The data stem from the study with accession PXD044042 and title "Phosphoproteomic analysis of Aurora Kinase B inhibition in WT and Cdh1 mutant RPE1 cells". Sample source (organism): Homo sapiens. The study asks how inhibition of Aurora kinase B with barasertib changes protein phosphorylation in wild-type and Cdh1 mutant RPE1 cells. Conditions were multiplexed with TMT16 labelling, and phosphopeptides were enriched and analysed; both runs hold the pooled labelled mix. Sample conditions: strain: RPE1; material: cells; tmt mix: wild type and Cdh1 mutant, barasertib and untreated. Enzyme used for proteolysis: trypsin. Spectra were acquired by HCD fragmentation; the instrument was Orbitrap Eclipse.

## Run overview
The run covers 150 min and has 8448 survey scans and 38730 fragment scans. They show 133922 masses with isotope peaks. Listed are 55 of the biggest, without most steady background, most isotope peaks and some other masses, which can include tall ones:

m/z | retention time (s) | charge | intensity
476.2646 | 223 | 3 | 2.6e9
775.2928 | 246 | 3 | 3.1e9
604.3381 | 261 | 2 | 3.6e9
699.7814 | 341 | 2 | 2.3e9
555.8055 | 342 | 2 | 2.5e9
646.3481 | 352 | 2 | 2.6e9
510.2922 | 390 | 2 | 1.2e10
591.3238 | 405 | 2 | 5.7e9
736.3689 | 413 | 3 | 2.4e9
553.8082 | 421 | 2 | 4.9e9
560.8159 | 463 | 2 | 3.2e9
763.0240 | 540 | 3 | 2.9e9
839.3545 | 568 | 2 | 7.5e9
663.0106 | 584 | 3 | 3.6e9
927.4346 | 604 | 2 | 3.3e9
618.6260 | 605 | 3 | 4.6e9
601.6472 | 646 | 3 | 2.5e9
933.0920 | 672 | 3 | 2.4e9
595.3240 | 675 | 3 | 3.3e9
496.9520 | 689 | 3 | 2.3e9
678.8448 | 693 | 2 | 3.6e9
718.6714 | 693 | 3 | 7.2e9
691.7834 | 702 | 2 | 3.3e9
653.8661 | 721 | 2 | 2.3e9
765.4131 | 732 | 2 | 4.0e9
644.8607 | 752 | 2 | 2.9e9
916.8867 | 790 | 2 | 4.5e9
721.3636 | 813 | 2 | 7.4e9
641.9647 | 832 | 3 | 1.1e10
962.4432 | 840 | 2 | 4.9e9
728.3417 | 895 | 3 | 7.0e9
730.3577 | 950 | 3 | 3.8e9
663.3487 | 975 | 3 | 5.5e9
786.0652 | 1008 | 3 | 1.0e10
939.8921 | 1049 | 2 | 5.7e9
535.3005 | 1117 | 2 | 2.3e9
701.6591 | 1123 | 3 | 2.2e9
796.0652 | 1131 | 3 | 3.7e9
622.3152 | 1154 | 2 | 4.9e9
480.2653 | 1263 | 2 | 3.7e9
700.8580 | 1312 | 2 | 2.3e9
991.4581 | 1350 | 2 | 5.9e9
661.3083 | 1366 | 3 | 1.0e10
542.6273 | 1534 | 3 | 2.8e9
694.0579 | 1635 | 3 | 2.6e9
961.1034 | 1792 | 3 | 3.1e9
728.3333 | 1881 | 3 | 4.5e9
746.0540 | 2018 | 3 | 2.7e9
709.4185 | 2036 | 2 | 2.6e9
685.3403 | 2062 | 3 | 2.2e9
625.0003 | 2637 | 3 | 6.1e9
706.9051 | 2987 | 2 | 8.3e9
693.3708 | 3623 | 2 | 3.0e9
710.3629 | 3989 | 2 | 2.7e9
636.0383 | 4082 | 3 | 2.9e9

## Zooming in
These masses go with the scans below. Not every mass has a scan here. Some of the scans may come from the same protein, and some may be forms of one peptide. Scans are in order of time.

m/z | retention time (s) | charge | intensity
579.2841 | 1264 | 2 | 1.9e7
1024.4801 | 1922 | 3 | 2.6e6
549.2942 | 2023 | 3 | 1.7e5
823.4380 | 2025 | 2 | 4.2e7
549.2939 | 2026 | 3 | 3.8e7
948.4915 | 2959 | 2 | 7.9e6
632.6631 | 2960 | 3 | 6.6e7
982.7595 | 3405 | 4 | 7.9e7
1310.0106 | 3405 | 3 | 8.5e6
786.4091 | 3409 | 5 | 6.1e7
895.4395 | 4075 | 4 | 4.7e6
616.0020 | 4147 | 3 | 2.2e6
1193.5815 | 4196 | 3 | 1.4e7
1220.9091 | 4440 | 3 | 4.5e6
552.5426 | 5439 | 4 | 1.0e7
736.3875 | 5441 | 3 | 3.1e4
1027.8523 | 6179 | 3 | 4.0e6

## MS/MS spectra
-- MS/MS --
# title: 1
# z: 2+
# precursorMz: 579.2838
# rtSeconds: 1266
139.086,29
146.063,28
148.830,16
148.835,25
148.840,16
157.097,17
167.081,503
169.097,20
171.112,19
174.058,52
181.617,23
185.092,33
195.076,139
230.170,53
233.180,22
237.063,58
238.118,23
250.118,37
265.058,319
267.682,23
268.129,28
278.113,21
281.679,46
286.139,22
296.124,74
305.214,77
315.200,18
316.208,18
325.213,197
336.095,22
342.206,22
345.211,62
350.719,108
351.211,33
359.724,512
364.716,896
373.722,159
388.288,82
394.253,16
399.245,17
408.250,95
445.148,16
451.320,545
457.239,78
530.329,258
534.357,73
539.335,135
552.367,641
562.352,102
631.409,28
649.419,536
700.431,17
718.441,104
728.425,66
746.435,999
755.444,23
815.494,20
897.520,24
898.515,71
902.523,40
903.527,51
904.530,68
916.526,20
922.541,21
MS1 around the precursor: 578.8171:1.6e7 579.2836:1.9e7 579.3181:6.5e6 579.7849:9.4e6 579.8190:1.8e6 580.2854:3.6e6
Peak annotations: a1 146.063, b1 174.058, whole tag 305.214, internal APS(+79.97) 336.095, y4-H3PO4²⁺ 359.724, y5-H3PO4²⁺ 408.250, y1 451.320, y5²⁺ 457.239, y2-H2O 534.357, y2 552.367, y3-H2O 631.409, y3 649.419, y4-H3PO4 718.441, y5-H3PO4 815.494
Peptide: (+42.01)-MAPS(+79.97)PTK(+304.21)
Reliability: 99%
Protein: a variant or close relative of RNA-binding protein with serine-rich domain 1 (RNPS1, Q15287)

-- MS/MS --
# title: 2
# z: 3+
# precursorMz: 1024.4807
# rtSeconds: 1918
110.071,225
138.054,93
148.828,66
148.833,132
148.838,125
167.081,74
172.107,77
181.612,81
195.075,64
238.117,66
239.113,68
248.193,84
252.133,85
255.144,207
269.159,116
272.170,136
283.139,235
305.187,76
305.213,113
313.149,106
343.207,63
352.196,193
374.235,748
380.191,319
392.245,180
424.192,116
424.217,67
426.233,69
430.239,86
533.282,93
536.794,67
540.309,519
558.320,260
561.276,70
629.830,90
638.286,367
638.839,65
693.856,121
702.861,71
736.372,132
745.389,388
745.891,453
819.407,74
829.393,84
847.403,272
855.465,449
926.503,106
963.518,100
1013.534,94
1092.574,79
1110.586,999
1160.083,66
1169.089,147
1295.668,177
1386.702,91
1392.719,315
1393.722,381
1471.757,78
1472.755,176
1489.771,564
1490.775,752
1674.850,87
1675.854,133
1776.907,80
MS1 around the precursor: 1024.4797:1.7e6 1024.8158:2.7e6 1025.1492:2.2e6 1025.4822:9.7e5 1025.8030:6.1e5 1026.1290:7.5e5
Peak annotations: immonium H 110.071, y3²⁺ 172.107, internal HT 239.113, internal PPG 252.133, y2-NH3 255.144, y2 272.170, internal GQP 283.139, whole tag 305.213, internal QPS 313.149, y3 343.207, internal GQPP 380.191, internal QHTG 424.192, internal PSQL 426.233, y4 430.239, b3-H3PO4 558.320, b3-H2O 638.286, y15²⁺ 745.389, y15²⁺ iso1 745.891, y8 855.465, y9 926.503, y10 1013.534, y11-H2O 1092.574, y11 1110.586, y13 1295.668, y14 1392.719, y14 iso1 1393.722, y15-H2O 1471.757, y15-NH3 1472.755, y15 1489.771, y15 iso1 1490.775, y17 1674.850, y17 iso1 1675.854
Peptide: (+304.21)-S(+79.97)PSPPT(+79.97)QHTGQPPGQPSAPSQLSAPR
Reliability: 30%
Next best: (+304.21)-S(+79.97)PSPPTQHT(+79.97)GQPPGQPSAPSQLSAPR, probability 20%; (+304.21)-S(+79.97)PS(+79.97)PPTQHTGQPPGQPSAPSQLSAPR, probability 15%; (+304.21)-SPS(+79.97)PPT(+79.97)QHTGQPPGQPSAPSQLSAPR, probability 10%
Too few site-determining ions to place the modification firmly.
Protein: Rho GTPase-activating protein 17 (ARHGAP17, Q68EM7), if the peptide is right

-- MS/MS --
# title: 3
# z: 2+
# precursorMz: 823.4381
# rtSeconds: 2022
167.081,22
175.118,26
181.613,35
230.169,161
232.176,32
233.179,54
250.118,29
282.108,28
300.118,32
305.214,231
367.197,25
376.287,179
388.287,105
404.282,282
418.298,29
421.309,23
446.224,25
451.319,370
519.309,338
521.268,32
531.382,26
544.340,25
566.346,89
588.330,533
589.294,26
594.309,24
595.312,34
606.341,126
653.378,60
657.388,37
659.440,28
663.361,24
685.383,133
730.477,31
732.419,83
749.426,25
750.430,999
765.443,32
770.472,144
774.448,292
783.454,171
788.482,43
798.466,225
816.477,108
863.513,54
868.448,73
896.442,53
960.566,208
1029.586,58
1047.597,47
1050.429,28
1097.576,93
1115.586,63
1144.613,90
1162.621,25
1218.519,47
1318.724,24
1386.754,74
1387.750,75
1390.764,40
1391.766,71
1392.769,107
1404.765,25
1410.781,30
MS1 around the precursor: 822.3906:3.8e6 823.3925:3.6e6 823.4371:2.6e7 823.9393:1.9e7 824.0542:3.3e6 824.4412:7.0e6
Peak annotations: internal PSD-H2O 282.108, internal PSD 300.118, whole tag 305.214, a1 376.287, b1 404.282, y1 451.319, b2 519.309, y2 566.346, b3-H3PO4 588.330, y3 653.378, b4-H3PO4 685.383, y4-H2O 732.419, y4 750.430, p-H3PO4²⁺ 774.448, b5-H3PO4 798.466, y5 863.513, a5 868.448, b5 896.442, y6 960.566, y7-H3PO4 1029.586, b8-H3PO4 1097.576, y8-H3PO4 1144.613
Peptide: (+304.21)-VDS(+79.97)PLPSDK(+304.21)
Reliability: 99%
Protein: Transmembrane protein 115 (TMEM115, Q12893)

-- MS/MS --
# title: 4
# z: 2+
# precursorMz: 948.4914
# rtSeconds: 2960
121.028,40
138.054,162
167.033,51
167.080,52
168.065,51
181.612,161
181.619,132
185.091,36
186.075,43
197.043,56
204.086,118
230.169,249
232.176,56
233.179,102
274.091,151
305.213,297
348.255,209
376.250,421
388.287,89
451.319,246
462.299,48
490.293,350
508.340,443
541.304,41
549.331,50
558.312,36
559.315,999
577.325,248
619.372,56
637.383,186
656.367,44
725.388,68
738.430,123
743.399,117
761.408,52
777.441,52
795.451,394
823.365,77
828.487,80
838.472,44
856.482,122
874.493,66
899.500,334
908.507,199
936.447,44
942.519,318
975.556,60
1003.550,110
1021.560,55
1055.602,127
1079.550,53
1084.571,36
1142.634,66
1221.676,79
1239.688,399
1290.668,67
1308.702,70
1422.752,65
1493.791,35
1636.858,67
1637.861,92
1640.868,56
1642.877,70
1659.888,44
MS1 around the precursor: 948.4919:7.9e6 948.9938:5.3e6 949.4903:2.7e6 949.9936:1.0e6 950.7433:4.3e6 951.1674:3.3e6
Peak annotations: internal PS-H2O 167.080, internal PS 185.091, whole tag 305.213, a1 348.255, b1 376.250, y1 451.319, a2 462.299, b2 490.293, y2 508.340, b3-H3PO4 559.315, y3-H2O 619.372, y3 637.383, b4-H3PO4 656.367, y4 738.430, b5-H3PO4 743.399, y5-H2O 777.441, y5 795.451, b5-H2O 823.365, b6-H3PO4 856.482, p-H3PO4²⁺ 899.500, b6-H2O 936.447, y6 942.519, b7-H3PO4 1003.550, y7 1055.602, y8 1142.634, y9-H2O 1221.676, y9 1239.688, b10-H3PO4 1290.668, y10-H3PO4 1308.702, y11-H3PO4 1422.752
Peptide: (+304.21)-ANS(+79.97)PSLFGTEGK(+304.21)
Reliability: 99%
Protein: SH3 domain-containing kinase-binding protein 1 (SH3KBP1, Q96B97)

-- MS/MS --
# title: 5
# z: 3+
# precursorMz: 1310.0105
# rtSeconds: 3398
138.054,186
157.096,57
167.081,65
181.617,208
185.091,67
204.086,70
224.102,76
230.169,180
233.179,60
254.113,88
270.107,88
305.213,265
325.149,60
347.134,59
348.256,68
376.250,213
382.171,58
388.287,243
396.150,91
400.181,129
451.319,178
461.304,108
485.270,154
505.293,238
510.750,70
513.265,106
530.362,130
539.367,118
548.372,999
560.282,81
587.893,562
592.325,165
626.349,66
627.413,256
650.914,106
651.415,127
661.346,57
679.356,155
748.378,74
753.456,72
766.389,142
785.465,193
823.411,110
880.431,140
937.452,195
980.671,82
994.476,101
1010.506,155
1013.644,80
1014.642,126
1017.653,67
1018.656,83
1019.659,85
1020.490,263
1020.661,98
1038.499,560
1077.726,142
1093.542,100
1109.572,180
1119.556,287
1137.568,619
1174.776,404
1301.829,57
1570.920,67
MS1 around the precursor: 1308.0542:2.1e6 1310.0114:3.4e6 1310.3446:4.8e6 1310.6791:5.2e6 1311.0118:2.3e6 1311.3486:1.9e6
Peak annotations: internal PS-CO 157.096, internal PS-H2O 167.081, internal PS 185.091, internal PGD 270.107, whole tag 305.213, a1 348.256, b1 376.250, internal PSSAG 400.181, y1 451.319, b2 505.293, internal PSSAGI 513.265, y2-H2O 530.362, y4²⁺ 539.367, y2 548.372, y5²⁺ 587.893, b3 592.325, internal PPK(+304.21) 627.413, y7-H3PO4²⁺ 650.914, y7-H3PO4²⁺ iso1 651.415, b4-H2O 661.346, b4 679.356, b5-H2O 748.378, b5 766.389, y10-H3PO4²⁺ 785.465, b6 823.411, b7 880.431, b8 937.452, y3 980.671, a9 1010.506, b9-H2O 1020.490, b9 1038.499, y4 1077.726, a10 1109.572, b10-H2O 1119.556, b10 1137.568, y5 1174.776
Peptide: (+304.21)-AESSSGGGTVPSSAGILEQGPSPGDGS(+79.97)PPK(+304.21)PK(+304.21)
Reliability: 99%
Protein: Rho GTPase-activating protein 17 (ARHGAP17, Q68EM7)

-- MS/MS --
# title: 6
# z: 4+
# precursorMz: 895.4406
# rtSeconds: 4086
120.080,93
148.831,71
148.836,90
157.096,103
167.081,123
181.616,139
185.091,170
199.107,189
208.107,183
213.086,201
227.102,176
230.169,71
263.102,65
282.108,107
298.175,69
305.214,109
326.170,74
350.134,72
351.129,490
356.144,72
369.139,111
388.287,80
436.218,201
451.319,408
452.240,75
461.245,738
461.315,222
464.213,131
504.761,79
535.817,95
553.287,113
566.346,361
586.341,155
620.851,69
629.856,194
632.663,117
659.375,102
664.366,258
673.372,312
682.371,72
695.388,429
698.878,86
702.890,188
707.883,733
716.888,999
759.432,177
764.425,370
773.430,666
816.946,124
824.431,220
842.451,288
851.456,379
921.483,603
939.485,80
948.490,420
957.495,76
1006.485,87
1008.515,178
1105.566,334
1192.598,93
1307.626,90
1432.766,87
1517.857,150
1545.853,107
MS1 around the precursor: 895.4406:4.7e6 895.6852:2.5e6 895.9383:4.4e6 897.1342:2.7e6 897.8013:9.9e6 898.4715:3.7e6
Peak annotations: immonium F 120.080, internal PS-CO 157.096, internal PS-H2O 167.081, internal PS 185.091, internal PE-CO 199.107, internal PD 213.086, internal PE 227.102, internal FD 263.102, whole tag 305.214, internal PDI 326.170, internal FDS 350.134, internal PEE 356.144, y1 451.319, y5-H2O²⁺ 452.240, y5²⁺ 461.245, b1 461.315, y6²⁺ 504.761, b7²⁺ 535.817, y7²⁺ 553.287, y2 566.346, b8²⁺ 586.341, b9-H2O²⁺ 620.851, b9²⁺ 629.856, b10-H2O²⁺ 664.366, b10²⁺ 673.372, y3 695.388, b11-H2O²⁺ 707.883, b11²⁺ 716.888, b12-H2O²⁺ 764.425, b12²⁺ 773.430, b13²⁺ 816.946, y4 824.431, b14-H3PO4²⁺ 851.456, y5 921.483, b16-H3PO4²⁺ 957.495, b16²⁺ 1006.485, y6 1008.515, y7 1105.566, y8 1192.598, y9 1307.626, b11 1432.766, a12 1517.857, b12 1545.853
Peptide: (+304.21)-RPPSQSLTSSSLSS(+79.97)PDIFDSPSPEEDK(+304.21)
Reliability: 98%
Protein: SH3 domain-containing kinase-binding protein 1 (SH3KBP1, Q96B97)

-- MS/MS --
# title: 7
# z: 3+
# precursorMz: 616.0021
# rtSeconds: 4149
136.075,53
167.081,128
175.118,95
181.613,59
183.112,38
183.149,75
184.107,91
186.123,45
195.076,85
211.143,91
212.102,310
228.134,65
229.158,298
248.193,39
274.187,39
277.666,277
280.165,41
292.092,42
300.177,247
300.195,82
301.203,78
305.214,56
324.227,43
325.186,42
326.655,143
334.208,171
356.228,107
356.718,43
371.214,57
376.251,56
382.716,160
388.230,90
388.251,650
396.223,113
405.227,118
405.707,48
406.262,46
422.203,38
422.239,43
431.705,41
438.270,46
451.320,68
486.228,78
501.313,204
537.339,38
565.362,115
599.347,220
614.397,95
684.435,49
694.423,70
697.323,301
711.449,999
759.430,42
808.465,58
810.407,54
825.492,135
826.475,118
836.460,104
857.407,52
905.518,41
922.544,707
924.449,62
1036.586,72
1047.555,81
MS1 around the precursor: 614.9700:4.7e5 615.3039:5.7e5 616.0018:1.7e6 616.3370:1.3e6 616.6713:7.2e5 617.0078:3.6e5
Peak annotations: y1 175.118, internal PL-CO 183.149, internal PN-CO 184.107, internal PL 211.143, internal PN 212.102, internal NL 228.134, y2 274.187, whole tag 305.214, internal PLI 324.227, internal PNL 325.186, y6²⁺ 356.228, y3 388.230, internal PNPL 422.239, internal NPLI 438.270, b1 486.228, y4 501.313, internal PLINV 537.339, b3-H3PO4 599.347, y5 614.397, y6-NH3 694.423, b3 697.323, y6 711.449, y7-NH3 808.465, b4 810.407, y7 825.492, b5-H3PO4 826.475, y8-NH3 905.518, y8 922.544, b5 924.449, y9 1036.586
Peptide: (+304.21)-T(+79.97)PNLNPNPLINVR
Reliability: 99%
Protein: Membralin (TMEM259, Q4ZIN3)

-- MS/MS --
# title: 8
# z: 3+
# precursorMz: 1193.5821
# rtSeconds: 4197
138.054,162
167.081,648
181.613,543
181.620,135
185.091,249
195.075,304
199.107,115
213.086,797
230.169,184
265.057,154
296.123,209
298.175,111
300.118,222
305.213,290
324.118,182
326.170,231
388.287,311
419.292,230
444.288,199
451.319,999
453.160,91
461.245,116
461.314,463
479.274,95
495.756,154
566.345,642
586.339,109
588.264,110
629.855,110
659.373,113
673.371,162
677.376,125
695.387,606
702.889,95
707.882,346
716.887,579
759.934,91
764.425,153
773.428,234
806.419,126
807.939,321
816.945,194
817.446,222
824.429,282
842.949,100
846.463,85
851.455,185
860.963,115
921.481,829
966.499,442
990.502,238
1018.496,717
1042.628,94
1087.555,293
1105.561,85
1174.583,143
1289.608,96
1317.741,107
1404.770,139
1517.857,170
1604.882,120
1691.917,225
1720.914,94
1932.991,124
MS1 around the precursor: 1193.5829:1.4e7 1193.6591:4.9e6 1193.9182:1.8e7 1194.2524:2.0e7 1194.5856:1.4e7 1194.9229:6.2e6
Same neutral mass as scan 6, at another charge, but 2 min later. A modification may sit on another residue here, which would move the fragments between the two sites. Recurring here: that scan's b12²⁺, b13²⁺, y1, y2, y3, y4, y5 and y5²⁺.
Peak annotations: internal PS-H2O 167.081, internal PS 185.091, internal PD 213.086, internal PS(+79.97) 265.057, internal SPD 300.118, whole tag 305.213, internal PDI 326.170, y1 451.319, y5²⁺ 461.245, b1 461.314, b6²⁺ 479.274, y6-H3PO4²⁺ 495.756, y2 566.345, b8²⁺ 586.339, internal PDIFD 588.264, b9²⁺ 629.855, b10²⁺ 673.371, y3-H2O 677.376, y3 695.387, b11-H2O²⁺ 707.882, b11²⁺ 716.887, b12-H2O²⁺ 764.425, b12²⁺ 773.428, y4-H2O 806.419, b13-H2O²⁺ 807.939, b13²⁺ 816.945, b13²⁺ iso1 817.446, y4 824.429, b14-H2O²⁺ 851.455, y5 921.481, b16²⁺ 966.499, y6-H3PO4 990.502, y7-H3PO4 1087.555, y8-H3PO4 1174.583, y9-H3PO4 1289.608
Peptide: (+304.21)-RPPSQSLTSSSLSSPDIFDSPS(+79.97)PEEDK(+304.21)
Reliability: 80%
Next best: (+304.21)-RPPSQSLTSSSLSSPDIFDS(+79.97)PSPEEDK(+304.21), probability 20%
Too few site-determining ions to place the modification firmly.
Protein: SH3 domain-containing kinase-binding protein 1 (SH3KBP1, Q96B97)

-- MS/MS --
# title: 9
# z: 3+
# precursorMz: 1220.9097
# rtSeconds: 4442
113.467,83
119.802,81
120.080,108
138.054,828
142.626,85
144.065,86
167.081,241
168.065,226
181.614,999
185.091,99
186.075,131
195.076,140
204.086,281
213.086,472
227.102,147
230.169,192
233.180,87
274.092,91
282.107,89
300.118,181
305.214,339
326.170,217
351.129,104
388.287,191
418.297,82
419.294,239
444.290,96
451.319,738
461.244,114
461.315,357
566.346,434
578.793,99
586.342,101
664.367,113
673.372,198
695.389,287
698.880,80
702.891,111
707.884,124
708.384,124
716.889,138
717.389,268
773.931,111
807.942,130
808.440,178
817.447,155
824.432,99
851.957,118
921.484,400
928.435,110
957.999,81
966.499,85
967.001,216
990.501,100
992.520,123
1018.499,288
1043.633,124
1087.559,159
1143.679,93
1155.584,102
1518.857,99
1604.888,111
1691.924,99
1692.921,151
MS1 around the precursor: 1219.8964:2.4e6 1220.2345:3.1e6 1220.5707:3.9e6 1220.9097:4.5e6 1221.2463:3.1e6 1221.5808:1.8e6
Peak annotations: immonium F 120.080, internal SPD-H2O 282.107, internal SPD 300.118, whole tag 305.214, internal PDI 326.170, y1 451.319, y5²⁺ 461.244, b1 461.315, y2 566.346, b8²⁺ 586.342, b10-H2O²⁺ 664.367, b10²⁺ 673.372, y3 695.389, b11-H2O²⁺ 707.884, b11-H2O²⁺ iso1 708.384, b11²⁺ 716.889, b11²⁺ iso1 717.389, b13-H2O²⁺ 807.942, b13-NH3²⁺ 808.440, y4 824.432, b14-NH3²⁺ 851.957, y5 921.484, b16²⁺ 966.499, b16²⁺ iso1 967.001, y6-H3PO4 990.501, y7-H3PO4 1087.559
Peptide: (+304.21)-RPPSQSLTSSSLSSPDIFDS(+79.97)PS(+79.97)PEEDK(+304.21) via the M+2 peak
Reliability: 60%
Next best: (+304.21)-RPPSQSLTSSSLS(+79.97)SPDIFDSPS(+79.97)PEEDK(+304.21) via the M+2 peak, probability 10%; (+304.21)-RPPSQSLTSS(+79.97)SLSSPDIFDSPS(+79.97)PEEDK(+304.21) via the M+2 peak, probability 5%; (+304.21)-RPPSQSLTSSS(+79.97)LSSPDIFDSPS(+79.97)PEEDK(+304.21) via the M+2 peak, probability 5%
Too few site-determining ions to place the modification firmly.
Protein: SH3 domain-containing kinase-binding protein 1 (SH3KBP1, Q96B97)

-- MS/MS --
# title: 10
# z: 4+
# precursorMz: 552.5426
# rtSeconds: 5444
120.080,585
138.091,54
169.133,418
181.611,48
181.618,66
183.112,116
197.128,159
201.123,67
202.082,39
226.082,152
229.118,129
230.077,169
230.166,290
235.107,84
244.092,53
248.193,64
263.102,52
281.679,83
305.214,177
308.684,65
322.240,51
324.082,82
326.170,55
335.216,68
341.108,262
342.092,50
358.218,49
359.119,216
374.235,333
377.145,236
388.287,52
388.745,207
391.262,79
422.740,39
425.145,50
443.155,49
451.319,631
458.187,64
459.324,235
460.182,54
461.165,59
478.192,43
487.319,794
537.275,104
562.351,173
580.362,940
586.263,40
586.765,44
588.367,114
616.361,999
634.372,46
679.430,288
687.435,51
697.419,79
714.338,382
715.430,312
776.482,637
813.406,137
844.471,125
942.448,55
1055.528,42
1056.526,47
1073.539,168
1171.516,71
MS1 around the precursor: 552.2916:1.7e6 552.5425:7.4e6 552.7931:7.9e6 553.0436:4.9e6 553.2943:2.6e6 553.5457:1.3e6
Peak annotations: immonium F 120.080, internal PV-CO 169.133, internal PV 197.128, internal EV-CO 201.123, internal ND-CO 202.082, internal EN-H2O 226.082, internal EV 229.118, internal ND 230.077, internal DF-CO 235.107, internal EN 244.092, internal DF 263.102, y2-H2O²⁺ 281.679, whole tag 305.214, internal PVE 326.170, internal END-H2O 341.108, internal END 359.119, internal NDF 377.145, y4²⁺ 388.745, y1 451.319, internal VEND 458.187, b2-H3PO4 487.319, y2-H2O 562.351, y2 580.362, b3-H3PO4 616.361, y3 679.430, b3 714.338, b4-H3PO4 715.430, y4 776.482, b4 813.406, b5-H3PO4 844.471, b5 942.448, b7-H3PO4 1073.539, b7 1171.516
Peptide: (+304.21)-S(+79.97)IEVENDFLPVEK(+304.21)
Reliability: 99%
Protein: SH3 domain-containing kinase-binding protein 1 (SH3KBP1, Q96B97)

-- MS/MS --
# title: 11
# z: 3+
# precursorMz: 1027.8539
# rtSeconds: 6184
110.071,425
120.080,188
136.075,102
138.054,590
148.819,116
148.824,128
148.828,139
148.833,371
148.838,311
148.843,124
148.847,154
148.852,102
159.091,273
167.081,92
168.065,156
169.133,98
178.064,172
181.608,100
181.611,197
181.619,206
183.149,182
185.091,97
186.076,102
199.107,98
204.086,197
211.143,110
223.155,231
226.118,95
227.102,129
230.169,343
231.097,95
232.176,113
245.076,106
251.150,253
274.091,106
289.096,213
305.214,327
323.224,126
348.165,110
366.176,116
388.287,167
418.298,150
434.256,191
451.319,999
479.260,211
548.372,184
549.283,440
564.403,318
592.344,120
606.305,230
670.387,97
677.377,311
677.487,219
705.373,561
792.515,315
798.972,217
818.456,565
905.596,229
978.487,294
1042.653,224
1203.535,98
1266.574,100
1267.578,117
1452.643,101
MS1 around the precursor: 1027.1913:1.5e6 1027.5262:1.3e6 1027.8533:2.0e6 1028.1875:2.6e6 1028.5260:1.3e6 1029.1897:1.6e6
Peak annotations: immonium H 110.071, immonium W 159.091, internal LH-CO 223.155, internal LH 251.150, internal C(+57.02)Q 289.096, whole tag 305.214, internal HLD 366.176, b1 434.256, y1 451.319, internal LHLD 479.260, b2 549.283, y2 564.403, b3 606.305, a4 677.377, y3 677.487, b4 705.373, y4 792.515, b5 818.456, y5 905.596, b6 978.487, y6 1042.653, b8 1266.574, b8 iso1 1267.578, b10 1452.643
Peptide: (+304.21)-EDGVLC(+57.02)C(+57.02)QGEC(+57.02)QWLHLDLIK(+304.21)
Reliability: 99%
Protein: Spermidine synthase (SRM, P19623)

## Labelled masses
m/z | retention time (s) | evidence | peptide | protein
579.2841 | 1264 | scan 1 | (+42.01)-MAPS(+79.97)PTK(+304.21) | a variant or close relative of RNPS1
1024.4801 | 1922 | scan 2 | (+304.21)-S(+79.97)PSPPT(+79.97)QHTGQPPGQPSAPSQLSAPR (only a guess) | ARHGAP17, if the peptide is right
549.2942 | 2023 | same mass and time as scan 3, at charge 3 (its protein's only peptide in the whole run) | (+304.21)-VDS(+79.97)PLPSDK(+304.21) | TMEM115 (rests on one peptide)
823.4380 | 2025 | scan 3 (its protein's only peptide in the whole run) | (+304.21)-VDS(+79.97)PLPSDK(+304.21) | TMEM115 (rests on one peptide)
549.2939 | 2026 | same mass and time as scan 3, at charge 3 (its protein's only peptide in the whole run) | (+304.21)-VDS(+79.97)PLPSDK(+304.21) | TMEM115 (rests on one peptide)
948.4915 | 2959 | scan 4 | (+304.21)-ANS(+79.97)PSLFGTEGK(+304.21) | SH3KBP1
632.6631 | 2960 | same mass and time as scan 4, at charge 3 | (+304.21)-ANS(+79.97)PSLFGTEGK(+304.21) | SH3KBP1
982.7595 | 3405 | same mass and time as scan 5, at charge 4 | (+304.21)-AESSSGGGTVPSSAGILEQGPSPGDGS(+79.97)PPK(+304.21)PK(+304.21) | ARHGAP17
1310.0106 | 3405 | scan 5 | (+304.21)-AESSSGGGTVPSSAGILEQGPSPGDGS(+79.97)PPK(+304.21)PK(+304.21) | ARHGAP17
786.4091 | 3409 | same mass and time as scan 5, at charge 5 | (+304.21)-AESSSGGGTVPSSAGILEQGPSPGDGS(+79.97)PPK(+304.21)PK(+304.21) | ARHGAP17
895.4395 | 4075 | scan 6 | (+304.21)-RPPSQSLTSSSLSS(+79.97)PDIFDSPSPEEDK(+304.21) | SH3KBP1
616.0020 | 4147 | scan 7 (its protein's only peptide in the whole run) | (+304.21)-T(+79.97)PNLNPNPLINVR | TMEM259 (rests on one peptide)
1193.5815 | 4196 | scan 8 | (+304.21)-RPPSQSLTSSSLSSPDIFDSPS(+79.97)PEEDK(+304.21) (site uncertain) | SH3KBP1
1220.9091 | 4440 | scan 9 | (+304.21)-RPPSQSLTSSSLSSPDIFDS(+79.97)PS(+79.97)PEEDK(+304.21) via the M+2 peak (site uncertain) | SH3KBP1
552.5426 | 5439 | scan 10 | (+304.21)-S(+79.97)IEVENDFLPVEK(+304.21) | SH3KBP1
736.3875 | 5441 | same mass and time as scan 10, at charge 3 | (+304.21)-S(+79.97)IEVENDFLPVEK(+304.21) | SH3KBP1
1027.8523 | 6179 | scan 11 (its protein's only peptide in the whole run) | (+304.21)-EDGVLC(+57.02)C(+57.02)QGEC(+57.02)QWLHLDLIK(+304.21) | SRM (rests on one peptide)

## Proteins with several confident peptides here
- Scans 4, 6, 8, 9 and 10: 3 peptides of SH3 domain-containing kinase-binding protein 1 (SH3KBP1, Q96B97). These scans cover residues 230-242, 490-516 and 585-596 of its 665 residues.